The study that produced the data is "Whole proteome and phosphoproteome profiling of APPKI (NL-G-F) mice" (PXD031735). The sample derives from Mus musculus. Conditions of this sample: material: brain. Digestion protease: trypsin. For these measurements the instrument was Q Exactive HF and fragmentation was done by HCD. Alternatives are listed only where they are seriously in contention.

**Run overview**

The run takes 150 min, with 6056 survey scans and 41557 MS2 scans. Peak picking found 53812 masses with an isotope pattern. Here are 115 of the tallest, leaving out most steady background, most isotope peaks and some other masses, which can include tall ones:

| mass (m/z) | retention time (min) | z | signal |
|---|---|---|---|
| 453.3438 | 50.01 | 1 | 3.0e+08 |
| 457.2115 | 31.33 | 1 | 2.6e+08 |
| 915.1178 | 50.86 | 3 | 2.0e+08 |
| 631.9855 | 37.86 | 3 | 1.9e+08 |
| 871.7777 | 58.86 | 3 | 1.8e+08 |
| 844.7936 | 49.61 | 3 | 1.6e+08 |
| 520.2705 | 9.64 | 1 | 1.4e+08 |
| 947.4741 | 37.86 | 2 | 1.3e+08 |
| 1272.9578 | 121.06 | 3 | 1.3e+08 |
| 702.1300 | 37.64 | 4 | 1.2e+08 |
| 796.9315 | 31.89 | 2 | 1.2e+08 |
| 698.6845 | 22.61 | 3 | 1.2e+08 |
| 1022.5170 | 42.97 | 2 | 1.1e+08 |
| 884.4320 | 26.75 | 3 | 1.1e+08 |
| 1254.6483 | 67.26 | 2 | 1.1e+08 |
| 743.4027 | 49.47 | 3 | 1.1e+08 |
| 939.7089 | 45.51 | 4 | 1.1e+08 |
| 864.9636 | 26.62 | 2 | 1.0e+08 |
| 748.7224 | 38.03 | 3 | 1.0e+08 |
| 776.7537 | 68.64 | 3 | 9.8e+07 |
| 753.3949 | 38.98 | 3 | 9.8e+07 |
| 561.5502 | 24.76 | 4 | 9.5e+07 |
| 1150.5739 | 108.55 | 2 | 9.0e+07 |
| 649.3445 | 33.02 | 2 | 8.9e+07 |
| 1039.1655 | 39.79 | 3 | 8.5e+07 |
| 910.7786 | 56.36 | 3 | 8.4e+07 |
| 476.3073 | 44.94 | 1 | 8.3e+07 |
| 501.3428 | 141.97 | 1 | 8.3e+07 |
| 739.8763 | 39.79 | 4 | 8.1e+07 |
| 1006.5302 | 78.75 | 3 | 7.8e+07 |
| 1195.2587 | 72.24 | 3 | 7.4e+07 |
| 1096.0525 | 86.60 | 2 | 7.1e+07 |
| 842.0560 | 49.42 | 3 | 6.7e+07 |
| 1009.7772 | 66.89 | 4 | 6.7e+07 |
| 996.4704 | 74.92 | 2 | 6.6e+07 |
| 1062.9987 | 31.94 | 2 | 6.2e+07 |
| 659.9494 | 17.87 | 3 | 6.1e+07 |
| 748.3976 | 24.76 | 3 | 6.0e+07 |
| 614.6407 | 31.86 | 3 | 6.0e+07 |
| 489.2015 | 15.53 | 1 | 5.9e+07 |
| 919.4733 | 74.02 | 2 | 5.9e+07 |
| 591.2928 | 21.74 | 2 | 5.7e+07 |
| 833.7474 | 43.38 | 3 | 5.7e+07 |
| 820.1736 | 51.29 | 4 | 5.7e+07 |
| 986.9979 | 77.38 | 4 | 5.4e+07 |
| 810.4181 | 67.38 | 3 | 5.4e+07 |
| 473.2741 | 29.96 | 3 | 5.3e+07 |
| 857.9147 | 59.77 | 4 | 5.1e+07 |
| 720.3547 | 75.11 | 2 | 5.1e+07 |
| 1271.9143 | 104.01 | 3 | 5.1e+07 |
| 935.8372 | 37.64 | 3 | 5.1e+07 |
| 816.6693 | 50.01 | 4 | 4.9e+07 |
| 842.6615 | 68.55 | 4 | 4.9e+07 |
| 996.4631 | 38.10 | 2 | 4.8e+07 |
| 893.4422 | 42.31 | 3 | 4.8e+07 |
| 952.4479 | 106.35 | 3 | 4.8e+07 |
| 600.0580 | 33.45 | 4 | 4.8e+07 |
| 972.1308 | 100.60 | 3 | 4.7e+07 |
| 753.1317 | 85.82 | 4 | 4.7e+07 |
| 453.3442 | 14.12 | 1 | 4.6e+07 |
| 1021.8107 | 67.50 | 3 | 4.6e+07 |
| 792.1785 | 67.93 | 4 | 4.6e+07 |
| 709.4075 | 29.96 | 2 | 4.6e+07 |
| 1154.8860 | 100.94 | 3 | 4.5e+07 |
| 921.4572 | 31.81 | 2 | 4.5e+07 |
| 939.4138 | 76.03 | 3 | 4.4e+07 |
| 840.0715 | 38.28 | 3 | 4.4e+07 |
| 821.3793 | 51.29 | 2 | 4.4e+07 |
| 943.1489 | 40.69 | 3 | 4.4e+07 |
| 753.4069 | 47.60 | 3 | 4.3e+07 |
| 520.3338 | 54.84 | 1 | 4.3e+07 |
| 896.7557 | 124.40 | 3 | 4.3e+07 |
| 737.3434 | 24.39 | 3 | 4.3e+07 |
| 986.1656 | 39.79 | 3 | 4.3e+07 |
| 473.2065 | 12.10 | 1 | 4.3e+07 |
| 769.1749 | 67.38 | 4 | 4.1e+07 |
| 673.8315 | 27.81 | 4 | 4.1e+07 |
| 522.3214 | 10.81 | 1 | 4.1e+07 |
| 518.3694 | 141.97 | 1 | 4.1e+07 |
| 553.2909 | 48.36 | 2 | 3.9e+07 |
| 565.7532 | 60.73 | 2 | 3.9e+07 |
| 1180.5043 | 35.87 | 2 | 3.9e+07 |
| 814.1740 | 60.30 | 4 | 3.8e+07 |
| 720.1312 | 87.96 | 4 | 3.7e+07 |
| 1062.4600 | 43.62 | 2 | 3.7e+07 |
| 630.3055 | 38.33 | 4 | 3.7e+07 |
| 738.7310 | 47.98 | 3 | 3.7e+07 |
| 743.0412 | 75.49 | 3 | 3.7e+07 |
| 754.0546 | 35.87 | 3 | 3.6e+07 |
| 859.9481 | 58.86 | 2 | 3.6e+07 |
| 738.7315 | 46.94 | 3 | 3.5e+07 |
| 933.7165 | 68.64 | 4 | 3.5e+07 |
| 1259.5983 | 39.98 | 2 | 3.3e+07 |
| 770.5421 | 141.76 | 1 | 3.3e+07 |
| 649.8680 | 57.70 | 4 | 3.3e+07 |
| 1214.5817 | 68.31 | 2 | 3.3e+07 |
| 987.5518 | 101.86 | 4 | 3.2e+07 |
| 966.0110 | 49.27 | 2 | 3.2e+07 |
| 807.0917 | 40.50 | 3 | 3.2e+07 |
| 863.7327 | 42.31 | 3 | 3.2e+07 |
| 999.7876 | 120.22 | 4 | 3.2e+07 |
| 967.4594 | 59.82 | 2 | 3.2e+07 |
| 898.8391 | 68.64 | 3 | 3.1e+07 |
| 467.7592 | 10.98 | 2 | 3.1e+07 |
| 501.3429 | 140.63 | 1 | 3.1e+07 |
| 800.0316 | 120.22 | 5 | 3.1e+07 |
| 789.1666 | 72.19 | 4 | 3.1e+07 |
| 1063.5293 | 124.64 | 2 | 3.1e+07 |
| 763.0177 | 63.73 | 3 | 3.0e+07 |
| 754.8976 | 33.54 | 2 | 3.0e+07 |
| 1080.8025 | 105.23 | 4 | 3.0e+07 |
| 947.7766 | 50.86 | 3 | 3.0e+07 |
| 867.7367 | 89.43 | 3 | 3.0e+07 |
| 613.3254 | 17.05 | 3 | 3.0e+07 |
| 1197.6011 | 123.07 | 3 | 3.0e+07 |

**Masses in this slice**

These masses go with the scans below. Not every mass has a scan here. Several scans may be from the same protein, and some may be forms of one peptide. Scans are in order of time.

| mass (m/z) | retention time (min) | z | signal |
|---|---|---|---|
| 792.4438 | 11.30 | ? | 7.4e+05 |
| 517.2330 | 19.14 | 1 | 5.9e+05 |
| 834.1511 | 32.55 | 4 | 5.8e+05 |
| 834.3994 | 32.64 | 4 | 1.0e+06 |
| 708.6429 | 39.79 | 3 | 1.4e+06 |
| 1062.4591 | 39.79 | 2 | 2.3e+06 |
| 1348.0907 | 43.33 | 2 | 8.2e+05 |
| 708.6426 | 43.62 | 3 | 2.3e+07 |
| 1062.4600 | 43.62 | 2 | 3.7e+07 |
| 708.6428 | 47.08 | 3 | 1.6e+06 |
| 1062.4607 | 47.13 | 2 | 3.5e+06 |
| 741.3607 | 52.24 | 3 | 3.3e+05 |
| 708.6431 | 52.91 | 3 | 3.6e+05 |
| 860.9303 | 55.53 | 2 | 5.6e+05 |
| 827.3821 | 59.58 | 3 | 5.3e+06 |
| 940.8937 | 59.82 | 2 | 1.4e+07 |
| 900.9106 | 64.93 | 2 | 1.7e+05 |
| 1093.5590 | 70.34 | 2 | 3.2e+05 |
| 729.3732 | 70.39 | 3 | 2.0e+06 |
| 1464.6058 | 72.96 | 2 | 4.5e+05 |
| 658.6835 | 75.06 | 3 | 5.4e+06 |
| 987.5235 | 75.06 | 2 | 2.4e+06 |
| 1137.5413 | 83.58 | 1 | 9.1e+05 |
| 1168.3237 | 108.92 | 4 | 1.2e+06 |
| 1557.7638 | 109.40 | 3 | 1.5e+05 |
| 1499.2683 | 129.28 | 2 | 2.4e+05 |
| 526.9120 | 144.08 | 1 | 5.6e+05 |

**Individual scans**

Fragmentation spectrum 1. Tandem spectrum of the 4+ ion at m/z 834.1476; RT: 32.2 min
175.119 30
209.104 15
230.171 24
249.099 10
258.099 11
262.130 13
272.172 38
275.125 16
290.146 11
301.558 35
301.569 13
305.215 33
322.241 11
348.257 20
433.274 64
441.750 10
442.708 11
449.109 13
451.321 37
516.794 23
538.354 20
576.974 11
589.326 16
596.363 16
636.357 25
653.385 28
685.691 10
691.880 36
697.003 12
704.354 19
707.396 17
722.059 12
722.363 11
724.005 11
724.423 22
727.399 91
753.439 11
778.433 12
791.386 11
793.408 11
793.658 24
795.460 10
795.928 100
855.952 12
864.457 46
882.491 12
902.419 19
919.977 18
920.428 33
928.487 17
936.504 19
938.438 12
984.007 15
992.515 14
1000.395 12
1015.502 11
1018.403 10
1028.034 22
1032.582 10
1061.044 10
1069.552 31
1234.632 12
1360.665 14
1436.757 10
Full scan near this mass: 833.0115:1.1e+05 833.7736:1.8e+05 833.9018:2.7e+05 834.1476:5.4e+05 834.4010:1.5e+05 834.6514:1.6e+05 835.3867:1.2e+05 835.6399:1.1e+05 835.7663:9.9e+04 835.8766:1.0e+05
Candidate: [+304.2071]-QSSDS[+79.9663]ELM[+15.9949]AQQHHAASTGLASAAGPARPR via the M+1 peak (35%); or [+304.2071]-QSS[+79.9663]DSELM[+15.9949]AQQHHAASTGLASAAGPARPR via the M+1 peak (35%); or [+304.2071]-QS[+79.9663]SDSELM[+15.9949]AQQHHAASTGLASAAGPARPR via the M+1 peak (25%)
Source protein: SH3 and multiple ankyrin repeat domains protein 3 (Shank3, Q4ACU6)
Peaks accounted for under the best match: 795.93 is y(17)++; 727.40 is y(16)++; 433.27 is b(1)+; 864.46 is y(18)++; 272.17 is y(2)+; 691.88 is y(15)++; 920.43 is b(6)-H3PO4+; 305.22 is tag ion; 175.12 is y(1)+; 653.39 is y(6)+; 636.36 is y(6)-NH3+; 724.42 is y(7)+; 1028.03 is y(21)++; 704.35 is b(4)-H2O+; 936.50 is y(10)-NH3+; 919.98 is y(19)-NH3++; 707.40 is y(7)-NH3+; 928.49 is y(19)++; 589.33 is b(3)-H2O+; 596.36 is y(5)+; 275.13 is HH internal; 209.10 is HA internal; 984.01 is y(20)-NH3++; 992.52 is y(20)++; 1000.40 is b(6)-H2O+; 882.49 is y(9)+; 778.43 is y(8)-NH3+; 938.44 is y(27)+++; 722.36 is b(4)+; 791.39 is b(5)-H3PO4+; 795.46 is y(8)+; 441.75 is y(9)++; 1018.40 is b(6)+; 1436.76 is y(16)-NH3+; 685.69 is y(21)+++

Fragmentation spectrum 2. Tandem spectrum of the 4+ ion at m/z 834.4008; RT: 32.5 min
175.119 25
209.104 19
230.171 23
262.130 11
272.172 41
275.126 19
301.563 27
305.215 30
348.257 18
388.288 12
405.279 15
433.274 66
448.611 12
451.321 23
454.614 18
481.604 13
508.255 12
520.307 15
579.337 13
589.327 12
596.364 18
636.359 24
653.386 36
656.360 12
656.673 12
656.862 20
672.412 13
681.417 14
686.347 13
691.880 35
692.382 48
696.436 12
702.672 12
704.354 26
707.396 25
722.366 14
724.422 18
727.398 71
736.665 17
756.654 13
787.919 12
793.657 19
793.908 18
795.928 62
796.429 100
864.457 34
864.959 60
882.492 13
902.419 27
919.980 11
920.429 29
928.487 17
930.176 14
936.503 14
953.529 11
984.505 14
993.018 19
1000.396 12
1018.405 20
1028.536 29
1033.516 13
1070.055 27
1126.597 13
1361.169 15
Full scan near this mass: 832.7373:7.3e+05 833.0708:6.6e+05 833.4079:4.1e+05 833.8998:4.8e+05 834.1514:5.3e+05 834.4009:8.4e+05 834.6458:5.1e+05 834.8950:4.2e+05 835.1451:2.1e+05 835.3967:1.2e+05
Candidate: [+304.2071]-QSS[+79.9663]DSELM[+15.9949]AQQHHAASTGLASAAGPARPR via the M+2 peak (50%); or [+304.2071]-QSSDS[+79.9663]ELM[+15.9949]AQQHHAASTGLASAAGPARPR via the M+2 peak (40%)
Source protein: SH3 and multiple ankyrin repeat domains protein 3 (Shank3, Q4ACU6)
Peaks accounted for under the best match: 796.43 is y(17)++ isotope; 727.40 is y(16)++; 433.27 is b(1)+; 795.93 is y(17)++; 864.96 is y(18)++ isotope; 692.38 is y(15)++ isotope; 272.17 is y(2)+; 653.39 is y(6)+; 691.88 is y(15)++; 864.46 is y(18)++; 305.22 is tag ion; 920.43 is b(6)-H3PO4+; 704.35 is b(4)-H3PO4+; 707.40 is y(7)-NH3+; 175.12 is y(1)+; 636.36 is y(6)-NH3+; 1018.41 is b(6)+; 656.86 is y(14)++ isotope; 209.10 is HA internal; 275.13 is HH internal; 724.42 is y(7)+; 596.36 is y(5)+; 928.49 is y(19)++; 520.31 is b(2)+; 405.28 is a(1)+; 936.50 is y(10)-NH3+; 1033.52 is b(7)-H3PO4+; 882.49 is y(9)+; 579.34 is y(5)-NH3+; 1000.40 is b(6)-H2O+; 589.33 is b(3)-H3PO4+; 656.36 is y(14)++; 953.53 is y(10)+; 919.98 is y(19)-NH3++

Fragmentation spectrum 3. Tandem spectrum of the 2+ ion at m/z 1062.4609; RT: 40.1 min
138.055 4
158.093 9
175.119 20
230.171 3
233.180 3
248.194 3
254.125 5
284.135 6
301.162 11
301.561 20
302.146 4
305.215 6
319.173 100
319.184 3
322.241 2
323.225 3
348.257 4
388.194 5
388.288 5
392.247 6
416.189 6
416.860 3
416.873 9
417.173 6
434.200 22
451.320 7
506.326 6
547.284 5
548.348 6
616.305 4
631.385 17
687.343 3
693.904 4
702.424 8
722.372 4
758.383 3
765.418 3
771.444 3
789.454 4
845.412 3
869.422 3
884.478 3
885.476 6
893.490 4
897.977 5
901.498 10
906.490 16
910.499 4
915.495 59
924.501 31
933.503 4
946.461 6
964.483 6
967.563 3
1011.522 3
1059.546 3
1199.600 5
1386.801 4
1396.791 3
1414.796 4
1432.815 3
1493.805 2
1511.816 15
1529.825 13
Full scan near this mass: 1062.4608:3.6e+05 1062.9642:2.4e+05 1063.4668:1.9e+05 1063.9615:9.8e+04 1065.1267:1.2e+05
Candidate: [+304.2071]-SRT[+79.9663]AS[+79.9663]LTSAAS[+79.9663]IDGSR (95%)
Source protein: Protein NDRG2 (Ndrg2, Q9QYG0)
Peaks accounted for: 319.17 is y(3)+; 434.20 is y(4)+; 175.12 is y(1)+; 631.39 is b(3)-H3PO4+; 301.16 is y(3)-H2O+; 158.09 is y(1)-NH3+; 702.42 is b(4)-H3PO4+; 392.25 is b(1)+; 417.17 is y(4)-NH3+; 946.46 is y(10)-H3PO4+; 305.22 is tag ion; 548.35 is b(2)+; 416.19 is y(4)-H2O+; 547.28 is y(5)+; 616.31 is y(6)-H3PO4+; 302.15 is y(3)-NH3+; 869.42 is b(5)-H3PO4+; 845.41 is y(9)-H3PO4+; 758.38 is y(8)-H3PO4+; 687.34 is y(7)-H3PO4+; 1059.55 is y(11)-H3PO4+

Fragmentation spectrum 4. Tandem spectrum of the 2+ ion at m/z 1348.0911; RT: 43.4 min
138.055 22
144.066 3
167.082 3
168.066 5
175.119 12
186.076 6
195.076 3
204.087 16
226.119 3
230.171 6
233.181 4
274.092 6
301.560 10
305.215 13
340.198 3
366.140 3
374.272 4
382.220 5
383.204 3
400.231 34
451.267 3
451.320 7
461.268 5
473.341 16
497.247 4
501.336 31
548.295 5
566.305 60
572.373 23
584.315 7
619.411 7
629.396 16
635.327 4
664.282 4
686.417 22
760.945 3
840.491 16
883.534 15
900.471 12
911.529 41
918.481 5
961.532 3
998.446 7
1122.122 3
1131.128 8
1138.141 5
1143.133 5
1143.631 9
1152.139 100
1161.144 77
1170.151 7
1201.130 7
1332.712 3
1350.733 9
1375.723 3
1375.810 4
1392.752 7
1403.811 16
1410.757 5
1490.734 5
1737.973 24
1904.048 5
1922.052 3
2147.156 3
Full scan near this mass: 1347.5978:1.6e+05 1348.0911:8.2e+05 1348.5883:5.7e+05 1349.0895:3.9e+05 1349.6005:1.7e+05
Candidate: [+304.2071]-AGDSADM[+15.9949]S[+79.9663]PC[+58.0055]RS[+79.9663]PTTPRHLR via the M+2 peak (15%); or [+304.2071]-AGDSADM[+15.9949]S[+79.9663]PC[+58.0055]RSPTT[+79.9663]PRHLR via the M+2 peak (15%); or [+304.2071]-AGDSADM[+15.9949]SPC[+58.0055]RS[+79.9663]PTT[+79.9663]PRHLR via the M+2 peak (15%)
Source protein: Ras-specific guanine nucleotide-releasing factor 2 (Rasgrf2, P70392), if the peptide is right
Peaks accounted for under the best match: 305.22 is tag ion; 175.12 is y(1)+; 548.30 is b(3)+; 635.33 is b(4)+

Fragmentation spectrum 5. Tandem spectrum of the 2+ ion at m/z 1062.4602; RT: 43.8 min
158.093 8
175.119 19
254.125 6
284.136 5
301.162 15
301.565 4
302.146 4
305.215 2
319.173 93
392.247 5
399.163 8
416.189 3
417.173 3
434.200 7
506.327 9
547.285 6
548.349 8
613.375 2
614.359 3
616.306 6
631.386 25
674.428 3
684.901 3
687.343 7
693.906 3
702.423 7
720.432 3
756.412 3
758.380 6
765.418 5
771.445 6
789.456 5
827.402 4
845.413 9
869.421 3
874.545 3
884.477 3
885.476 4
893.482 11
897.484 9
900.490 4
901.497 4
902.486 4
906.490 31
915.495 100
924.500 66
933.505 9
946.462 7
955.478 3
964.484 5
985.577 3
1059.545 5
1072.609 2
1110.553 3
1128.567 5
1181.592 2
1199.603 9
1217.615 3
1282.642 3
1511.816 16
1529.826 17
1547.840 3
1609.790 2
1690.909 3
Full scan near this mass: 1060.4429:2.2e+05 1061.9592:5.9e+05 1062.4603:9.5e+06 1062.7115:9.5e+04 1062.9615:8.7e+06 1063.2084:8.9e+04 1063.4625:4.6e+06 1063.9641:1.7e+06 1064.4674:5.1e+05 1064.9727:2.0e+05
The same precursor as scan 3, but 4 min later. The peaks in common include that scan's b(1)+, b(2)+, y(1)+, y(3)+, y(4)+ and y(5)+.
Candidate: [+304.2071]-SRT[+79.9663]AS[+79.9663]LTSAAS[+79.9663]IDGSR (95%)
Source protein: Protein NDRG2 (Ndrg2, Q9QYG0)
Peaks accounted for: 319.17 is y(3)+; 631.39 is b(3)-H3PO4+; 175.12 is y(1)+; 301.16 is y(3)-H2O+; 845.41 is y(9)-H3PO4+; 158.09 is y(1)-NH3+; 548.35 is b(2)+; 687.34 is y(7)-H3PO4+; 702.42 is b(4)-H3PO4+; 946.46 is y(10)-H3PO4+; 434.20 is y(4)+; 547.29 is y(5)+; 758.38 is y(8)-H3PO4+; 616.31 is y(6)-H3PO4+; 1059.55 is y(11)-H3PO4+; 392.25 is b(1)+; 302.15 is y(3)-NH3+; 417.17 is y(4)-NH3+; 416.19 is y(4)-H2O+; 869.42 is b(5)-H3PO4+; 305.22 is tag ion

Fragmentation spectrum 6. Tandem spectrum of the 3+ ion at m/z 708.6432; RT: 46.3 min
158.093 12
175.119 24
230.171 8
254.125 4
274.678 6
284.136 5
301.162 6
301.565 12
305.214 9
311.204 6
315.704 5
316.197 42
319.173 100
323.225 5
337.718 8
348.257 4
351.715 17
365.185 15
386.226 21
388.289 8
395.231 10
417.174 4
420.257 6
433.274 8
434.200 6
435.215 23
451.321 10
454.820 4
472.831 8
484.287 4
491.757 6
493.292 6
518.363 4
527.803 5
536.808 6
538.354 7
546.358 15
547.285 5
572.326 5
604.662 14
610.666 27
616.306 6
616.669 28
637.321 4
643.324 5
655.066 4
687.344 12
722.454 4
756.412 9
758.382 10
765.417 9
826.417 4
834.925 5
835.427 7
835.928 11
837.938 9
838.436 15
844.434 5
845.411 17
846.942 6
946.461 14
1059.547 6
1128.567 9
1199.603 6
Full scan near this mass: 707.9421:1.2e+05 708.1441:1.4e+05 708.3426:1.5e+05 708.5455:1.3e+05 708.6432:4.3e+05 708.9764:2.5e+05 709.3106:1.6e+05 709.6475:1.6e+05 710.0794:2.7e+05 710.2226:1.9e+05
Same neutral mass as scan 3, in a different charge state, but 6 min later. Recurring here: scan 3's y(1)+, y(3)+, y(4)+ and y(5)+.
Candidate: [+304.2071]-SRT[+79.9663]AS[+79.9663]LTSAAS[+79.9663]IDGSR (90%); or [+304.2071]-S[+79.9663]RTAS[+79.9663]LTSAAS[+79.9663]IDGSR (5%)
Source protein: Protein NDRG2 (Ndrg2, Q9QYG0)
Peaks accounted for under the best match: 319.17 is y(3)+; 316.20 is b(3)-H3PO4++; 175.12 is y(1)+; 435.22 is b(5)-H3PO4++; 845.41 is y(9)-H3PO4+; 351.72 is b(4)-H3PO4++; 365.19 is b(3)++; 946.46 is y(10)-H3PO4+; 687.34 is y(7)-H3PO4+; 158.09 is y(1)-NH3+; 758.38 is y(8)-H3PO4+; 305.21 is tag ion; 274.68 is b(2)++; 434.20 is y(4)+; 491.76 is b(6)-H3PO4++; 301.16 is y(3)-H2O+; 1059.55 is y(11)-H3PO4+; 616.31 is y(6)-H3PO4+; 547.29 is y(5)+; 417.17 is y(4)-NH3+

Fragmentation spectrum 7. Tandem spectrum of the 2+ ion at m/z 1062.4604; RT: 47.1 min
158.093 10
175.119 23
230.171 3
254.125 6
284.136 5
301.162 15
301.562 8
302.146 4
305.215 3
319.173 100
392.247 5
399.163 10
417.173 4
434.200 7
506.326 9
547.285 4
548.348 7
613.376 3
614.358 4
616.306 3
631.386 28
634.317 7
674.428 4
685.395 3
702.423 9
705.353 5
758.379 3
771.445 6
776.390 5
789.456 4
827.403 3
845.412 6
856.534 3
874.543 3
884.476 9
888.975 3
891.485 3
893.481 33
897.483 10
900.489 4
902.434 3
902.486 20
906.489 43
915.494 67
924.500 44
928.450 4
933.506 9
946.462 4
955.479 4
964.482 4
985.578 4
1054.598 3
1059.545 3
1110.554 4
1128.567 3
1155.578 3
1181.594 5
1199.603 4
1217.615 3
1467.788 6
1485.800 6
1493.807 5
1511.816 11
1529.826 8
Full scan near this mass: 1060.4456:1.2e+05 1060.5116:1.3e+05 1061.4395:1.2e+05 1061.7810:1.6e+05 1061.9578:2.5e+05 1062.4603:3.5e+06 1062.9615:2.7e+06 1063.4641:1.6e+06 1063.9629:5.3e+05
Same precursor as scan 5, but 3 min later. A modification may sit on another residue here, which would move the fragments between the two sites. The peaks in common include scan 5's b(1)+, b(2)+, y(1)+, y(3)+, y(4)+ and y(5)+.
Candidate: [+304.2071]-SRT[+79.9663]AS[+79.9663]LTS[+79.9663]AASIDGSR (85%); or [+304.2071]-SRT[+79.9663]ASLT[+79.9663]S[+79.9663]AASIDGSR (5%)
Source protein: Protein NDRG2 (Ndrg2, Q9QYG0)
Peaks accounted for under the best match: 319.17 is y(3)+; 631.39 is b(3)-H3PO4+; 175.12 is y(1)+; 301.16 is y(3)-H2O+; 158.09 is y(1)-NH3+; 702.42 is b(4)-H3PO4+; 548.35 is b(2)+; 634.32 is y(6)+; 434.20 is y(4)+; 845.41 is y(9)-H3PO4+; 705.35 is y(7)+; 776.39 is y(8)+; 392.25 is b(1)+; 302.15 is y(3)-NH3+; 417.17 is y(4)-NH3+; 547.29 is y(5)+; 946.46 is y(10)-H3PO4+; 305.22 is tag ion; 616.31 is y(6)-H2O+; 758.38 is y(8)-H2O+; 1059.55 is y(11)-H3PO4+

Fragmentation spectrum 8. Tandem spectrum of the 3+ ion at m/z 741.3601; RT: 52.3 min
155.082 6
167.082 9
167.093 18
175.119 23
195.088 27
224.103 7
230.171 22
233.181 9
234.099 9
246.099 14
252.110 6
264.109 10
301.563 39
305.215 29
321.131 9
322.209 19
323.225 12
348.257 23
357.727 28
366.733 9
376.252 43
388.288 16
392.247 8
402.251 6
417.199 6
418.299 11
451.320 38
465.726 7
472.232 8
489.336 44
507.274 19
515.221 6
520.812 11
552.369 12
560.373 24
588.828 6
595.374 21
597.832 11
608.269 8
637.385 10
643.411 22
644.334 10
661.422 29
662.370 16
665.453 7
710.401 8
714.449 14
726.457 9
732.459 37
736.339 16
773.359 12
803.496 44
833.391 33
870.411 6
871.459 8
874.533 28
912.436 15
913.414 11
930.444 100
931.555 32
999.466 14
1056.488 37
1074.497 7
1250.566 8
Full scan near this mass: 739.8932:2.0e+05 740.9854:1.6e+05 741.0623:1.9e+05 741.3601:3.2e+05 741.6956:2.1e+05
Candidate: [+304.2071]-AIATAAAGHGS[+79.9663]PPGFNNER (99%)
Source protein: Ras-specific guanine nucleotide-releasing factor 2 (Rasgrf2, P70392)
Peaks accounted for: 930.44 is y(8)+; 803.50 is b(6)+; 489.34 is b(2)+; 376.25 is b(1)+; 1056.49 is y(10)-H3PO4+; 732.46 is b(5)+; 833.39 is y(7)+; 931.56 is b(8)+; 661.42 is b(4)+; 305.22 is tag ion; 874.53 is b(7)+; 195.09 is GH internal; 560.37 is b(3)+; 348.26 is a(1)+; 175.12 is y(1)+; 643.41 is b(4)-H2O+; 167.09 is GH-CO internal; 736.34 is y(6)+; 912.44 is y(8)-H2O+; 999.47 is y(9)-H3PO4+; 714.45 is b(5)-H2O+; 597.83 is b(11)-H3PO4++; 913.41 is y(8)-NH3+; 1250.57 is y(12)-H3PO4+; 465.73 is y(8)++; 417.20 is y(7)++; 515.22 is y(4)-NH3+; 252.11 is GHG internal; 155.08 is PG internal

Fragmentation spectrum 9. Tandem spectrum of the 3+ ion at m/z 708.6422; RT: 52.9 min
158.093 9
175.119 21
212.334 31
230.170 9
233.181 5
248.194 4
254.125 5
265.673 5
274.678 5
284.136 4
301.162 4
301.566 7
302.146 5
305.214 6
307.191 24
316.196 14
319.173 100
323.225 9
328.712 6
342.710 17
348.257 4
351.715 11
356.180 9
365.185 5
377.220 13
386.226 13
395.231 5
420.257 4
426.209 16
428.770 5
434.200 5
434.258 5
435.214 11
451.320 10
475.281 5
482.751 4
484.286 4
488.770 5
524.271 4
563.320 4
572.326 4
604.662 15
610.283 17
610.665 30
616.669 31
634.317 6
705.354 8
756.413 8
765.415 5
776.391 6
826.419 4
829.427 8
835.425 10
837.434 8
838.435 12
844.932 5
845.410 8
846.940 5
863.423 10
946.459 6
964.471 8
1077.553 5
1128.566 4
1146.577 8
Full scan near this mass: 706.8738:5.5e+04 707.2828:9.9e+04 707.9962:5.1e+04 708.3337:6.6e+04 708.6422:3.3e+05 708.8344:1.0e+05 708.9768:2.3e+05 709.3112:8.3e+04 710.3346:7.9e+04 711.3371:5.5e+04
Candidate: none found

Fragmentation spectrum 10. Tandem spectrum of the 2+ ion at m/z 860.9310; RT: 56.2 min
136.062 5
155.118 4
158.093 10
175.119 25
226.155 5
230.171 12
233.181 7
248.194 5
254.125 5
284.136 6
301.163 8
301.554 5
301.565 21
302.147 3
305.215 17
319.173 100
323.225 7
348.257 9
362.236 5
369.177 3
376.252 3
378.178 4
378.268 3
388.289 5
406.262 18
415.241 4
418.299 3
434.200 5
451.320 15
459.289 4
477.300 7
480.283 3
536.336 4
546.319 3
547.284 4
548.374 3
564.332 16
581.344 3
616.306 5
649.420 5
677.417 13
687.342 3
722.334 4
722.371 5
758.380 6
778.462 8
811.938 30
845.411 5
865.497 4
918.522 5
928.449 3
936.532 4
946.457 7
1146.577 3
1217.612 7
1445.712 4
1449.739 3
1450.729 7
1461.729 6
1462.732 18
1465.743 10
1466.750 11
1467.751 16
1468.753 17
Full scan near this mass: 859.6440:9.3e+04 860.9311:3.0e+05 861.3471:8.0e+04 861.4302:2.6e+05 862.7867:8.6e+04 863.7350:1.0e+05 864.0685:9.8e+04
Relative to scan 5, this peptide measures about 403.06 Da lighter. Recurring here: that scan's y(1)+, y(3)+, y(4)+ and y(5)+.
Candidate: [+304.2071]-TASLTSAAS[+79.9663]IDGSR (99%)
Source protein: Protein NDRG2 (Ndrg2, Q9QYG0)
Peaks accounted for: 319.17 is y(3)+; 811.94 is precursor-H3PO4++; 175.12 is y(1)+; 406.26 is b(1)+; 305.22 is tag ion; 564.33 is b(3)+; 677.42 is b(4)+; 158.09 is y(1)-NH3+; 778.46 is b(5)+; 301.16 is y(3)-H2O+; 477.30 is b(2)+; 1217.61 is y(13)-H3PO4+; 946.46 is y(10)-H3PO4+; 758.38 is y(8)-H3PO4+; 616.31 is y(6)-H3PO4+; 845.41 is y(9)-H3PO4+; 649.42 is a(4)+; 918.52 is b(7)-H2O+; 434.20 is y(4)+; 547.28 is y(5)+; 936.53 is b(7)+; 459.29 is b(2)-H2O+; 865.50 is b(6)+; 536.34 is a(3)+; 546.32 is b(3)-H2O+; 1146.58 is y(12)-H3PO4+; 378.27 is a(1)+; 302.15 is y(3)-NH3+; 687.34 is y(7)-H3PO4+

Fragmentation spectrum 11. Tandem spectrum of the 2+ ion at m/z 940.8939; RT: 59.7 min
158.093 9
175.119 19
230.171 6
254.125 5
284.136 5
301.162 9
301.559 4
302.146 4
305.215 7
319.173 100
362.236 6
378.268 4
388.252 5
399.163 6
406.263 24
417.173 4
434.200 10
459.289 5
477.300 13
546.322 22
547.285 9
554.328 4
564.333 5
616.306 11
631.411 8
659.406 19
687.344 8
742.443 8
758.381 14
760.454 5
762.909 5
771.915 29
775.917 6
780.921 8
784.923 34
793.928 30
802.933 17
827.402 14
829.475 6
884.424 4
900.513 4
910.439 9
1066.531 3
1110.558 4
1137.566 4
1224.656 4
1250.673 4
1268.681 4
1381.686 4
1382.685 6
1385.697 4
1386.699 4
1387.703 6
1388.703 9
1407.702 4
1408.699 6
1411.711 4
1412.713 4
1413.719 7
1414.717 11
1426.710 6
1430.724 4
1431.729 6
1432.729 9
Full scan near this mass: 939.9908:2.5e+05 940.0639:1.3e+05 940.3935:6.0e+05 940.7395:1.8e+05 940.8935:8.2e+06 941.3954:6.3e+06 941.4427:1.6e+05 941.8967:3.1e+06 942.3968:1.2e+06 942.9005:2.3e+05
Relative to scan 10, this peptide measures about 159.93 Da heavier. Shared peaks include scan 10's b(1)+, b(2)+, b(3)+, y(1)+, y(3)+, y(4)+ and y(5)+.
Candidate: [+304.2071]-TASLT[+79.9663]S[+79.9663]AAS[+79.9663]IDGSR (50%); or [+304.2071]-TAS[+79.9663]LTS[+79.9663]AAS[+79.9663]IDGSR (45%)
Source protein: Protein NDRG2 (Ndrg2, Q9QYG0)
Peaks accounted for under the best match: 319.17 is y(3)+; 406.26 is b(1)+; 546.32 is b(3)-H2O+; 175.12 is y(1)+; 659.41 is b(4)-H2O+; 758.38 is y(8)-H3PO4+; 477.30 is b(2)+; 616.31 is y(6)-H3PO4+; 434.20 is y(4)+; 301.16 is y(3)-H2O+; 547.29 is y(5)+; 158.09 is y(1)-NH3+; 687.34 is y(7)-H3PO4+; 305.22 is tag ion; 760.45 is b(5)-H3PO4+; 459.29 is b(2)-H2O+; 564.33 is b(3)+; 378.27 is a(1)+; 417.17 is y(4)-NH3+; 302.15 is y(3)-NH3+

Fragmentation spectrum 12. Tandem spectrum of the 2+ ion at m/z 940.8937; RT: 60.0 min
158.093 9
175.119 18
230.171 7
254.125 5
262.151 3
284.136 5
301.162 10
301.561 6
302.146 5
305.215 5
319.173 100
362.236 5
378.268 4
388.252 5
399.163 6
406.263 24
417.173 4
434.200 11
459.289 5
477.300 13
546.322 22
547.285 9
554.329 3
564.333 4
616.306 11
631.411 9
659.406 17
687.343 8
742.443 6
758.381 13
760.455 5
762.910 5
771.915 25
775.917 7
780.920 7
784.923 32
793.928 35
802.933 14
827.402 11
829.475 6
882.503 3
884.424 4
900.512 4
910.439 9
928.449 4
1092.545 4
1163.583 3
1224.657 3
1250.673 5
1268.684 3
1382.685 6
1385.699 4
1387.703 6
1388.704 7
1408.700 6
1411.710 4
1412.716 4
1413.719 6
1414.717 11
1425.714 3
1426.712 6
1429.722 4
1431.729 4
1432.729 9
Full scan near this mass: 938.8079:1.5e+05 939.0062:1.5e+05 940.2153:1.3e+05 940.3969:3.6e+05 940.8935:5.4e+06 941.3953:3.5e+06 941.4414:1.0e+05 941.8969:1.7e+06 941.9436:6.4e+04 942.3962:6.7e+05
Candidate: [+304.2071]-TASLT[+79.9663]S[+79.9663]AAS[+79.9663]IDGSR (50%); or [+304.2071]-TAS[+79.9663]LTS[+79.9663]AAS[+79.9663]IDGSR (45%)
Source protein: Protein NDRG2 (Ndrg2, Q9QYG0)
Peaks accounted for under the best match: 319.17 is y(3)+; 406.26 is b(1)+; 546.32 is b(3)-H2O+; 175.12 is y(1)+; 659.41 is b(4)-H2O+; 477.30 is b(2)+; 758.38 is y(8)-H3PO4+; 616.31 is y(6)-H3PO4+; 434.20 is y(4)+; 301.16 is y(3)-H2O+; 158.09 is y(1)-NH3+; 547.29 is y(5)+; 687.34 is y(7)-H3PO4+; 459.29 is b(2)-H2O+; 305.22 is tag ion; 760.46 is b(5)-H3PO4+; 302.15 is y(3)-NH3+; 378.27 is a(1)+; 564.33 is b(3)+; 417.17 is y(4)-NH3+; 262.15 is y(2)+

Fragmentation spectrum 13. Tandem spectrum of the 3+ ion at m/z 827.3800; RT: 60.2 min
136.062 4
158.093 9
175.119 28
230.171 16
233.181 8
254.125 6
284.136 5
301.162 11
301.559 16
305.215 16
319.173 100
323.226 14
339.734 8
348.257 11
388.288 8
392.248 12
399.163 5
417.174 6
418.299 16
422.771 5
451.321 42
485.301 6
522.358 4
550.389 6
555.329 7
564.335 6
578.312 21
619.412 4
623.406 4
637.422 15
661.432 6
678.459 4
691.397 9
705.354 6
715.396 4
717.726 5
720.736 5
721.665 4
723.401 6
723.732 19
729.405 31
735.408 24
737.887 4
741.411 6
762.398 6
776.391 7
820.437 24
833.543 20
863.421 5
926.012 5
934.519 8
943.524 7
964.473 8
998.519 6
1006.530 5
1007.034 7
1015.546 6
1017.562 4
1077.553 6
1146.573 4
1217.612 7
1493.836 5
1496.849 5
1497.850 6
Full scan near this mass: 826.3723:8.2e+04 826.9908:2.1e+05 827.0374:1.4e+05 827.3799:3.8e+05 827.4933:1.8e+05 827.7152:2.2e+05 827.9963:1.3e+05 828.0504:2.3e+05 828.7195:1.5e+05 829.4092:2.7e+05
Compared with scan 7, the neutral mass is about 356.21 Da heavier. Recurring here: that scan's y(1)+, y(3)+, y(7)+ and y(8)+.
Candidate: [+304.2071]-LSRS[+79.9663]RT[+79.9663]AS[+79.9663]LTSAASIDGSR (70%); or [+304.2071]-LS[+79.9663]RS[+79.9663]RTAS[+79.9663]LTSAASIDGSR (20%); or [+304.2071]-LS[+79.9663]RSRT[+79.9663]AS[+79.9663]LTSAASIDGSR (10%)
Source protein: Protein NDRG2 (Ndrg2, Q9QYG0)
Peaks accounted for under the best match: 319.17 is y(3)+; 175.12 is y(1)+; 305.22 is tag ion; 418.30 is b(1)+; 301.16 is y(3)-H2O+; 158.09 is y(1)-NH3+; 964.47 is y(10)+; 776.39 is y(8)+; 1217.61 is y(13)-H3PO4+; 705.35 is y(7)+; 1077.55 is y(11)+; 417.17 is y(4)-NH3+; 661.43 is b(3)+; 863.42 is y(9)+; 1146.57 is y(12)-H3PO4+

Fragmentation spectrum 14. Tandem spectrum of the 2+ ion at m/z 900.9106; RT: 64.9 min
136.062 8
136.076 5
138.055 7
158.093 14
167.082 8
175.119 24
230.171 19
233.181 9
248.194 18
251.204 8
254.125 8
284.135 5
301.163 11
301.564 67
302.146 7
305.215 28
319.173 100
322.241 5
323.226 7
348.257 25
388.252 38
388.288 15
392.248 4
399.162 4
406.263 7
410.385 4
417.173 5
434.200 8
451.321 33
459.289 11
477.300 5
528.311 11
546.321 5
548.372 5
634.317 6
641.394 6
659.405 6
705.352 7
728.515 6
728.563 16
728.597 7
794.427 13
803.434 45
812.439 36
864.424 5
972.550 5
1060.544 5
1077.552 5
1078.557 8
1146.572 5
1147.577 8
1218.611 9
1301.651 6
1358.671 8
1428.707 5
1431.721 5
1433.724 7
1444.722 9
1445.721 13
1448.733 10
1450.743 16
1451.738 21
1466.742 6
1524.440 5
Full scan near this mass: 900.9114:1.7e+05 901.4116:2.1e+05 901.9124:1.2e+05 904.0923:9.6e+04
Candidate: [+304.2071]-TAS[+79.9663]LTS[+79.9663]AASIDGSR (50%); or [+304.2071]-TAS[+79.9663]LT[+79.9663]SAASIDGSR (35%); or [+304.2071]-T[+79.9663]ASLTS[+79.9663]AASIDGSR (5%); or [+304.2071]-T[+79.9663]ASLT[+79.9663]SAASIDGSR (5%)
Source protein: Protein NDRG2 (Ndrg2, Q9QYG0)
Peaks accounted for under the best match: 319.17 is y(3)+; 305.22 is tag ion; 175.12 is y(1)+; 158.09 is y(1)-NH3+; 459.29 is b(2)-H2O+; 301.16 is y(3)-H2O+; 434.20 is y(4)+; 406.26 is b(1)+; 302.15 is y(3)-NH3+; 705.35 is y(7)+; 659.41 is b(4)-H3PO4+; 634.32 is y(6)+; 546.32 is b(3)-H3PO4+; 477.30 is b(2)+; 417.17 is y(4)-NH3+

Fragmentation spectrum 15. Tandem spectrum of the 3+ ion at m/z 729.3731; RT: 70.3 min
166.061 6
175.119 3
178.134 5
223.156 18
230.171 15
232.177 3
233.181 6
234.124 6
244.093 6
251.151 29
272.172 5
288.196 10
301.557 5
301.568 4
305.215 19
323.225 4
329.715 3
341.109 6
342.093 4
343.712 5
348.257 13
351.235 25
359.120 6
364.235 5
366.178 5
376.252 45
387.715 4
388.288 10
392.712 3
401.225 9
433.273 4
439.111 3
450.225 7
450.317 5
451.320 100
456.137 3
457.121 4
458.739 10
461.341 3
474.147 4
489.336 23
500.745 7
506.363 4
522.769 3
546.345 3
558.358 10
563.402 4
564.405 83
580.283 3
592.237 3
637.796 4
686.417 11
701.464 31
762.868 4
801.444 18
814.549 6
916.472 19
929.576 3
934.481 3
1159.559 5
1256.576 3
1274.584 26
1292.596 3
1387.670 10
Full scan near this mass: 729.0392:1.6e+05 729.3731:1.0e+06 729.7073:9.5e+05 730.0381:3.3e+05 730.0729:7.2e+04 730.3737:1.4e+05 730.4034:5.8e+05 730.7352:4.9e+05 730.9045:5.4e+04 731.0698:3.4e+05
Candidate: [+304.2071]-ALS[+79.9663]QDDQDDIHLK[+304.2071] (99%)
Source protein: Ras-specific guanine nucleotide-releasing factor 2 (Rasgrf2, P70392)
Peaks accounted for: 451.32 is y(1)+; 564.41 is y(2)+; 376.25 is b(1)+; 701.46 is y(3)+; 251.15 is IH internal; 1274.58 is b(9)-H3PO4+; 351.24 is y(3)++; 489.34 is b(2)+; 305.22 is tag ion; 916.47 is b(6)-H3PO4+; 223.16 is IH-CO internal; 801.44 is b(5)-H3PO4+; 348.26 is a(1)+; 686.42 is b(4)-H3PO4+; 558.36 is b(3)-H3PO4+; 1387.67 is b(10)-H3PO4+; 359.12 is QDD internal; 244.09 is QD internal; 814.55 is y(4)+; 1159.56 is b(8)-H3PO4+; 366.18 is DIH internal; 364.24 is IHL internal; 762.87 is b(11)-H3PO4++; 474.15 is DDQD internal; 461.34 is a(2)+; 929.58 is y(5)+

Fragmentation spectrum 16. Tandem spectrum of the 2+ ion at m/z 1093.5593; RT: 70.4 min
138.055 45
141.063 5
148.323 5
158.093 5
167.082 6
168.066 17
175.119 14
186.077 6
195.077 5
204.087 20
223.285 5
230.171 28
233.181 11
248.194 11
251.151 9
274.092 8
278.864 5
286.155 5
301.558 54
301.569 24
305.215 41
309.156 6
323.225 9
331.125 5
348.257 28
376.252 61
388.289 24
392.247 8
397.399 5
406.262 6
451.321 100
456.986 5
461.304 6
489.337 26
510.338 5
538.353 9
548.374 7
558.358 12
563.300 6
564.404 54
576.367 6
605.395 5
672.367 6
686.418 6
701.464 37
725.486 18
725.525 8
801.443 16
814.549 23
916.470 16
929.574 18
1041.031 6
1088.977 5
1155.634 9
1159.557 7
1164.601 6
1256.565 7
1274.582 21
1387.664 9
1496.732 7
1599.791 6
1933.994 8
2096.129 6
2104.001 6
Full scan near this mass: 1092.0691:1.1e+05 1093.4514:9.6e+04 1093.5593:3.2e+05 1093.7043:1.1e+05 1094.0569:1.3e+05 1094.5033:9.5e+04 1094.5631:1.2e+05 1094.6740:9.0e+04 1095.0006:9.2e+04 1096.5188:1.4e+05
Same neutral mass as scan 15, at another charge and at about the same time. The peaks in common include that scan's b(1)+, b(2)+, y(1)+, y(2)+, y(3)+, y(4)+ and y(5)+.
Candidate: [+304.2071]-ALS[+79.9663]QDDQDDIHLK[+304.2071] (99%)
Source protein: Ras-specific guanine nucleotide-releasing factor 2 (Rasgrf2, P70392)
Peaks accounted for: 451.32 is y(1)+; 376.25 is b(1)+; 564.40 is y(2)+; 305.22 is tag ion; 701.46 is y(3)+; 348.26 is a(1)+; 489.34 is b(2)+; 814.55 is y(4)+; 1274.58 is b(9)-H3PO4+; 929.57 is y(5)+; 916.47 is b(6)-H3PO4+; 801.44 is b(5)-H3PO4+; 558.36 is b(3)-H3PO4+; 1387.66 is b(10)-H3PO4+; 251.15 is IH internal; 1155.63 is y(7)-NH3+; 1159.56 is b(8)-H3PO4+; 1599.79 is y(11)-H3PO4+; 686.42 is b(4)-H3PO4+

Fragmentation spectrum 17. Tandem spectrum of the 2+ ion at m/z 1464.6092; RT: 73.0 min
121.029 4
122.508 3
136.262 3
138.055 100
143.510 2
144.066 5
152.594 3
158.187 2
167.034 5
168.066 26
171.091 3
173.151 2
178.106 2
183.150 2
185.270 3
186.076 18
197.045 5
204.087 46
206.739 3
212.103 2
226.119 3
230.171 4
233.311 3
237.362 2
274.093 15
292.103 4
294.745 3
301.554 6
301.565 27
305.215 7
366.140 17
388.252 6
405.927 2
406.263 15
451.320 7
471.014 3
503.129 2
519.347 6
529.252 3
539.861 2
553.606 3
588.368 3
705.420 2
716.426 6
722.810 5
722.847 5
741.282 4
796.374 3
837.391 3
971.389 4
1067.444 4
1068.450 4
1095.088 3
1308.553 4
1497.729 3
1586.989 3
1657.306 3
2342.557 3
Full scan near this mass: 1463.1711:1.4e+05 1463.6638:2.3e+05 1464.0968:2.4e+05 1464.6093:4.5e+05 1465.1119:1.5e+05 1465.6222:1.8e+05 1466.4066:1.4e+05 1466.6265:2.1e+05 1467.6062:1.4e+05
Candidate: [+304.2071]-TLS[+79.9663]QSSESGTLPSGPPGHTM[+15.9949]EVS[+79.9663]C[+58.0055] via the M+1 peak (30%); or [+304.2071]-TLS[+79.9663]QSSESGTLPSGPPGHT[+79.9663]M[+15.9949]EVSC[+58.0055] via the M+1 peak (10%)
Source protein: Protein NDRG2 (Ndrg2, Q9QYG0), if the peptide is right
Peaks accounted for under the best match: 406.26 is b(1)+; 305.22 is tag ion; 716.43 is b(4)-H3PO4+; 519.35 is b(2)+; 588.37 is b(3)-H3PO4+

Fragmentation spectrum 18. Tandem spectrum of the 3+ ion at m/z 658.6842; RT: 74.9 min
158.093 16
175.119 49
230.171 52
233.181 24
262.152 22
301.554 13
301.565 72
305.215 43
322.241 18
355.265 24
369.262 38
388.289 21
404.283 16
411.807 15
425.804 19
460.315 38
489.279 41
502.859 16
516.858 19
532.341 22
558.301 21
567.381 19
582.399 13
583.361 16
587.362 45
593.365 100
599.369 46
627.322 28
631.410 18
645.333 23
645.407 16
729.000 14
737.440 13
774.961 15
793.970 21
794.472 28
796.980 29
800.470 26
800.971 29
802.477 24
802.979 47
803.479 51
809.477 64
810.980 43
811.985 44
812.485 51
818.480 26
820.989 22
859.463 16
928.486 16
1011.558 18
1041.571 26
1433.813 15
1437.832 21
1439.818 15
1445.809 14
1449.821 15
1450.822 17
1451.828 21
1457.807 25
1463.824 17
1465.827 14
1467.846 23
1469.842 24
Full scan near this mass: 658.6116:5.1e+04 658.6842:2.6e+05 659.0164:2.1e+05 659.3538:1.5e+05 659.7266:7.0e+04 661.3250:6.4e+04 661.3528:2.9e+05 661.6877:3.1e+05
Candidate: [+304.2071]-K[+304.2071]LS[+79.9663]LTSS[+79.9663]LNSR (90%); or [+304.2071]-K[+304.2071]LS[+79.9663]LTS[+79.9663]SLNSR (5%)
Source protein: Ras-specific guanine nucleotide-releasing factor 2 (Rasgrf2, P70392)
Peaks accounted for under the best match: 175.12 is y(1)+; 305.22 is tag ion; 489.28 is y(4)+; 460.32 is b(3)-H3PO4++; 369.26 is b(1)++; 645.33 is y(6)-H3PO4+; 262.15 is y(2)+; 558.30 is y(5)-H3PO4+; 516.86 is b(4)-H3PO4++; 567.38 is b(5)-H3PO4++; 425.80 is b(2)++; 158.09 is y(1)-NH3+; 859.46 is y(8)-H3PO4+

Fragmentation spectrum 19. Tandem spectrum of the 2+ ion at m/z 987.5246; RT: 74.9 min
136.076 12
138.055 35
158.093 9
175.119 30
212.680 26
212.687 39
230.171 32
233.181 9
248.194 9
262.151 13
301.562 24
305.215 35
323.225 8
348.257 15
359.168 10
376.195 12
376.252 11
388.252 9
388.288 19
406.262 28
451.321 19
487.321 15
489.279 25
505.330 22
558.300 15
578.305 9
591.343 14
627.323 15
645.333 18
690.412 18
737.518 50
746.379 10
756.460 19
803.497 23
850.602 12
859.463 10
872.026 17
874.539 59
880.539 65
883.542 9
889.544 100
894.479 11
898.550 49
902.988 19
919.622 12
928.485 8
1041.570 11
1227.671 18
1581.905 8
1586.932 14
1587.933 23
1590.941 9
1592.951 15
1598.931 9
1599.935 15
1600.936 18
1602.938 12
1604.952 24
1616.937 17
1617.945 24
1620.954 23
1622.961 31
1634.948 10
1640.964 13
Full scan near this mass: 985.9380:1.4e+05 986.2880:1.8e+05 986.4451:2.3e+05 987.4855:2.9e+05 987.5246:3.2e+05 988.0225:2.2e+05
The same neutral mass as scan 18, in a different charge state and at about the same time. Shared peaks include that scan's y(1)+, y(2)+ and y(4)+.
Candidate: [+304.2071]-K[+304.2071]LS[+79.9663]LTSS[+79.9663]LNSR (90%); or [+304.2071]-K[+304.2071]LS[+79.9663]LTS[+79.9663]SLNSR (5%)
Source protein: Ras-specific guanine nucleotide-releasing factor 2 (Rasgrf2, P70392)
Peaks accounted for under the best match: 737.52 is b(1)+; 305.22 is tag ion; 175.12 is y(1)+; 489.28 is y(4)+; 645.33 is y(6)-H3PO4+; 558.30 is y(5)-H3PO4+; 262.15 is y(2)+; 850.60 is b(2)+; 376.20 is y(3)+; 919.62 is b(3)-H3PO4+; 359.17 is y(3)-NH3+; 746.38 is y(7)-H3PO4+; 859.46 is y(8)-H3PO4+; 158.09 is y(1)-NH3+

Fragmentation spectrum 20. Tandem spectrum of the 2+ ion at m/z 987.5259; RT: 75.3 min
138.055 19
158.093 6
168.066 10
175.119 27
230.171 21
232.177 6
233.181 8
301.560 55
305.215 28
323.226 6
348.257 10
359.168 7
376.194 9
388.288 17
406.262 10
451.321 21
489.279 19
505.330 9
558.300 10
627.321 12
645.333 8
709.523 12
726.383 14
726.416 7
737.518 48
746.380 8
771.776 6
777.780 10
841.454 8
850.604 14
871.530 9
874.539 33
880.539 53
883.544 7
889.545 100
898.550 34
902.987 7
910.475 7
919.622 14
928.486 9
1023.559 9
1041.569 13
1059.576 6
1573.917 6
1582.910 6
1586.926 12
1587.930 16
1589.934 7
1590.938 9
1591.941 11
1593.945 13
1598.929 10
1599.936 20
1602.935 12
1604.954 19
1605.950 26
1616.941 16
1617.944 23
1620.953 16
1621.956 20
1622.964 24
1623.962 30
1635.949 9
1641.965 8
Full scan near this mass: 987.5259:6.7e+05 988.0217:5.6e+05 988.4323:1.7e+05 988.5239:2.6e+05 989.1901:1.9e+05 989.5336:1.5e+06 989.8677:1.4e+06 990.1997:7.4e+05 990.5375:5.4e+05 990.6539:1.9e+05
The same precursor as scan 19 and at about the same time. Shared peaks include scan 19's b(1)+, b(2)+, y(1)+, y(3)+ and y(4)+.
Candidate: [+304.2071]-K[+304.2071]LS[+79.9663]LTSS[+79.9663]LNSR (90%); or [+304.2071]-K[+304.2071]LS[+79.9663]LTS[+79.9663]SLNSR (5%)
Source protein: Ras-specific guanine nucleotide-releasing factor 2 (Rasgrf2, P70392)
Peaks accounted for under the best match: 737.52 is b(1)+; 305.22 is tag ion; 175.12 is y(1)+; 489.28 is y(4)+; 919.62 is b(3)-H3PO4+; 850.60 is b(2)+; 709.52 is a(1)+; 558.30 is y(5)-H3PO4+; 376.19 is y(3)+; 746.38 is y(7)-H3PO4+; 645.33 is y(6)-H3PO4+; 359.17 is y(3)-NH3+; 158.09 is y(1)-NH3+

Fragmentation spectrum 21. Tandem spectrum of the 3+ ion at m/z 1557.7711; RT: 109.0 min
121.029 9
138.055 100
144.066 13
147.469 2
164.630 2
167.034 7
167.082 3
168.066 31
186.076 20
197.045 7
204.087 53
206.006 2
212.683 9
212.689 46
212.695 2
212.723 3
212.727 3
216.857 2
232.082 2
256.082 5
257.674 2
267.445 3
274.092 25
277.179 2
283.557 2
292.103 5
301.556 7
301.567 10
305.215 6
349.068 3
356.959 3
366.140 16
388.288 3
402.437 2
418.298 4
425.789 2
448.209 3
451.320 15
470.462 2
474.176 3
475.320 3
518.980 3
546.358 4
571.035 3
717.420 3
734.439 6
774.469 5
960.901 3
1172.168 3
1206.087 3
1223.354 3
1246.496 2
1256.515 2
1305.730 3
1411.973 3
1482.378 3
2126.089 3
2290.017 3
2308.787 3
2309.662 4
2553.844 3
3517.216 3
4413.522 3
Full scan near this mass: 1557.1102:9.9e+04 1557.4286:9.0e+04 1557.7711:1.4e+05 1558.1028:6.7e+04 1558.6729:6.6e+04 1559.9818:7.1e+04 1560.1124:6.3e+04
Candidate: [+304.2071]-IGALDLTNSSSSSSPTTTTHS[+79.9663]PAASPPPHTAVLES[+79.9663]APADK[+304.2071] via the M+2 peak (10%); or [+304.2071]-IGALDLTNSSSSSSPTTTTHSPAAS[+79.9663]PPPHTAVLES[+79.9663]APADK[+304.2071] via the M+2 peak (10%); or [+304.2071]-IGALDLTNSSSSSSPTTTTHS[+79.9663]PAAS[+79.9663]PPPHTAVLESAPADK[+304.2071] via the M+2 peak (5%)
Source protein: Ras-specific guanine nucleotide-releasing factor 2 (Rasgrf2, P70392), if the peptide is right
Peaks accounted for under the best match: 451.32 is y(1)+; 734.44 is y(4)+; 305.22 is tag ion; 774.47 is b(5)+; 418.30 is b(1)+; 546.36 is b(3)+; 475.32 is b(2)+; 2126.09 is b(19)+

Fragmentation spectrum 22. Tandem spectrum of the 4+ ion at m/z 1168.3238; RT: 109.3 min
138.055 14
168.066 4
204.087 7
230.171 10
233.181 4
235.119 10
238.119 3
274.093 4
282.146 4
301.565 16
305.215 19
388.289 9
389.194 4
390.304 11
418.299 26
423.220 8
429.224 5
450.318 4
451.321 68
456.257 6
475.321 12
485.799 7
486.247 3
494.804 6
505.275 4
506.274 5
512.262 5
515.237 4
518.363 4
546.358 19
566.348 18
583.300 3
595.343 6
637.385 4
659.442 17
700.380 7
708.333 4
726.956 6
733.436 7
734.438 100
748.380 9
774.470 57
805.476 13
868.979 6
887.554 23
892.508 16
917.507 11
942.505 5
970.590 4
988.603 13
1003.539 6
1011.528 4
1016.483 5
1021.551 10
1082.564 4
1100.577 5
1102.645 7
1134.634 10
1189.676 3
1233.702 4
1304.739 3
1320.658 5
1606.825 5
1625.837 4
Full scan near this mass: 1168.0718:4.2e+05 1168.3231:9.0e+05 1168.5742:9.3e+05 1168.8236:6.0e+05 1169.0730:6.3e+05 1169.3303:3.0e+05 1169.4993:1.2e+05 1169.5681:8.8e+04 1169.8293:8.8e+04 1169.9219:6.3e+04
Candidate: [+304.2071]-IGALDLTNSSSSSS[+79.9663]PTTTTHS[+79.9663]PAASPPPHTAVLESAPADK[+304.2071] via the M+1 peak (15%); or [+304.2071]-IGALDLTNSSSSSS[+79.9663]PTTTTHSPAAS[+79.9663]PPPHTAVLESAPADK[+304.2071] via the M+1 peak (15%); or [+304.2071]-IGALDLTNSSSSSSPTTTTHS[+79.9663]PAAS[+79.9663]PPPHTAVLESAPADK[+304.2071] via the M+1 peak (10%)
Source protein: Ras-specific guanine nucleotide-releasing factor 2 (Rasgrf2, P70392), if the peptide is right
Peaks accounted for under the best match: 734.44 is y(4)+; 451.32 is y(1)+; 774.47 is b(5)+; 418.30 is b(1)+; 887.55 is b(6)+; 305.22 is tag ion; 546.36 is b(3)+; 566.35 is y(2)+; 659.44 is b(4)+; 892.51 is y(6)+; 988.60 is b(7)+; 805.48 is y(5)+; 475.32 is b(2)+; 917.51 is y(15)++; 390.30 is a(1)+; 1021.55 is y(7)+; 235.12 is PH internal; 1134.63 is y(8)+; 1102.65 is b(8)+; 868.98 is y(14)++; 1003.54 is y(7)-H2O+; 1606.83 is b(14)-H3PO4+; 429.22 is PPPH internal; 506.27 is PHTAV internal; 518.36 is a(3)+; 1233.70 is y(9)+; 637.39 is y(3)+; 970.59 is b(7)-H2O+; 282.15 is SPP internal; 1304.74 is y(10)+; 1189.68 is b(9)+

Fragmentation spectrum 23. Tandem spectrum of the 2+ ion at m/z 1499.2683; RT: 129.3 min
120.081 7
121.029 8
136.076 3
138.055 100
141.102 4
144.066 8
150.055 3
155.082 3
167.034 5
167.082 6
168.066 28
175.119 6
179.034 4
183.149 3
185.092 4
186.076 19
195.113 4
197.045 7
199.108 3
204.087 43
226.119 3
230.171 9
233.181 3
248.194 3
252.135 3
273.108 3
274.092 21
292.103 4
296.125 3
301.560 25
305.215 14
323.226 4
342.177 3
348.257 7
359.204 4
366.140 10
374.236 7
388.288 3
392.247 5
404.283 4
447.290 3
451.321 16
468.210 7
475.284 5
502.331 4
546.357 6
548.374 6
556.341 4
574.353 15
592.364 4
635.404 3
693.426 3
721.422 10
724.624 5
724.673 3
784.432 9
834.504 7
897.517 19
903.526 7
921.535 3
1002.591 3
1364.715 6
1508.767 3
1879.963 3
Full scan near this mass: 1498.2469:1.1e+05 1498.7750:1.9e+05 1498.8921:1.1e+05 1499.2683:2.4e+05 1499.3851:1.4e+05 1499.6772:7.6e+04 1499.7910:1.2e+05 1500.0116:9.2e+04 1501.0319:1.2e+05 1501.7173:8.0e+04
Candidate: [+304.2071]-S[+79.9663]TVFLSVGAIEGSPPSADLPSLQPSR via the M+1 peak (60%); or [+304.2071]-ST[+79.9663]VFLSVGAIEGSPPSADLPSLQPSR via the M+1 peak (25%)
Source protein: SH3 and multiple ankyrin repeat domains protein 3 (Shank3, Q4ACU6)
Peaks accounted for under the best match: 897.52 is y(8)+; 574.35 is b(3)-H3PO4+; 305.22 is tag ion; 721.42 is b(4)-H3PO4+; 784.43 is y(7)+; 834.50 is b(5)-H3PO4+; 120.08 is F immonium; 175.12 is y(1)+; 1364.72 is y(13)+; 475.28 is b(2)-H3PO4+; 359.20 is y(3)+; 921.54 is b(6)-H3PO4+; 1508.77 is y(15)+; 342.18 is y(3)-NH3+

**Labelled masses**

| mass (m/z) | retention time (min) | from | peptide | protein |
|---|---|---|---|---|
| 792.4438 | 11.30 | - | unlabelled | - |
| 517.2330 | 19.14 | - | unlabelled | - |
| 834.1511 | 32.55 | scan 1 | [+304.2071]-QSSDS[+79.9663]ELM[+15.9949]AQQHHAASTGLASAAGPARPR via the M+1 peak (site uncertain) | Shank3 |
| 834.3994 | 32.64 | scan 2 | [+304.2071]-QSS[+79.9663]DSELM[+15.9949]AQQHHAASTGLASAAGPARPR via the M+2 peak (site uncertain) | Shank3 |
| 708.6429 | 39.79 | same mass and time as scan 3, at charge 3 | [+304.2071]-SRT[+79.9663]AS[+79.9663]LTSAAS[+79.9663]IDGSR | Ndrg2 |
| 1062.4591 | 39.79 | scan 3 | [+304.2071]-SRT[+79.9663]AS[+79.9663]LTSAAS[+79.9663]IDGSR | Ndrg2 |
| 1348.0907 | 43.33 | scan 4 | [+304.2071]-AGDSADM[+15.9949]S[+79.9663]PC[+58.0055]RS[+79.9663]PTTPRHLR via the M+2 peak (only a guess) | Rasgrf2, if the peptide is right |
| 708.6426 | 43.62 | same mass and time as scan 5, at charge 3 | [+304.2071]-SRT[+79.9663]AS[+79.9663]LTSAAS[+79.9663]IDGSR | Ndrg2 |
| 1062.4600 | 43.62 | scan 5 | [+304.2071]-SRT[+79.9663]AS[+79.9663]LTSAAS[+79.9663]IDGSR | Ndrg2 |
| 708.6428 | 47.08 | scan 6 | [+304.2071]-SRT[+79.9663]AS[+79.9663]LTSAAS[+79.9663]IDGSR (site uncertain) | Ndrg2 |
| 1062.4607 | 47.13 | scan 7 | [+304.2071]-SRT[+79.9663]AS[+79.9663]LTS[+79.9663]AASIDGSR (site uncertain) | Ndrg2 |
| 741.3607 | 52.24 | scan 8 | [+304.2071]-AIATAAAGHGS[+79.9663]PPGFNNER | Rasgrf2 |
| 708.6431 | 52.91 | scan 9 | unlabelled | - |
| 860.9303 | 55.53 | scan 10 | [+304.2071]-TASLTSAAS[+79.9663]IDGSR | Ndrg2 |
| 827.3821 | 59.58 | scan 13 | [+304.2071]-LSRS[+79.9663]RT[+79.9663]AS[+79.9663]LTSAASIDGSR (site uncertain) | Ndrg2 |
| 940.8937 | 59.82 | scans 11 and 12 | [+304.2071]-TASLT[+79.9663]S[+79.9663]AAS[+79.9663]IDGSR (site uncertain) | Ndrg2 |
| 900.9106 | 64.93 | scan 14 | [+304.2071]-TAS[+79.9663]LTS[+79.9663]AASIDGSR (site uncertain) | Ndrg2 |
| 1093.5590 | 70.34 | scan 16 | [+304.2071]-ALS[+79.9663]QDDQDDIHLK[+304.2071] | Rasgrf2 |
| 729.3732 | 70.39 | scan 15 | [+304.2071]-ALS[+79.9663]QDDQDDIHLK[+304.2071] | Rasgrf2 |
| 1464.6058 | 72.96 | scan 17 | [+304.2071]-TLS[+79.9663]QSSESGTLPSGPPGHTM[+15.9949]EVS[+79.9663]C[+58.0055] via the M+1 peak (only a guess) | Ndrg2, if the peptide is right |
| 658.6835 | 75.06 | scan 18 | [+304.2071]-K[+304.2071]LS[+79.9663]LTSS[+79.9663]LNSR (site uncertain) | Rasgrf2 |
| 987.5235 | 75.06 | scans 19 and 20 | [+304.2071]-K[+304.2071]LS[+79.9663]LTSS[+79.9663]LNSR (site uncertain) | Rasgrf2 |
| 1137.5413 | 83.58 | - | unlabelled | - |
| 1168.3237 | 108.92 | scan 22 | [+304.2071]-IGALDLTNSSSSSS[+79.9663]PTTTTHS[+79.9663]PAASPPPHTAVLESAPADK[+304.2071] via the M+1 peak (only a guess) | Rasgrf2, if the peptide is right |
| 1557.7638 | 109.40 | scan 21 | [+304.2071]-IGALDLTNSSSSSSPTTTTHS[+79.9663]PAASPPPHTAVLES[+79.9663]APADK[+304.2071] via the M+2 peak (only a guess) | Rasgrf2, if the peptide is right |
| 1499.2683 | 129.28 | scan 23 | [+304.2071]-S[+79.9663]TVFLSVGAIEGSPPSADLPSLQPSR via the M+1 peak (site uncertain) | Shank3 |
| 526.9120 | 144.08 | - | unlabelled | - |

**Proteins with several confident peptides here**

- Scans 1, 2 and 23: 2 peptides of SH3 and multiple ankyrin repeat domains protein 3 (Shank3, Q4ACU6). These scans cover residues 1027-1052 and 1436-1464 of its 1730 residues.
- Scans 3, 5, 6, 7, 10, 11, 12, 13 and 14: 3 peptides of Protein NDRG2 (Ndrg2, Q9QYG0). These scans cover residues 325-343 of its 371 residues. Scan 17 may belong here too.
- Scans 8, 15, 16, 18, 19 and 20: 3 peptides of Ras-specific guanine nucleotide-releasing factor 2 (Rasgrf2, P70392). These scans cover residues 743-753, 836-854 and 922-934 of its 1189 residues. Scans 4, 21 and 22 may belong here too.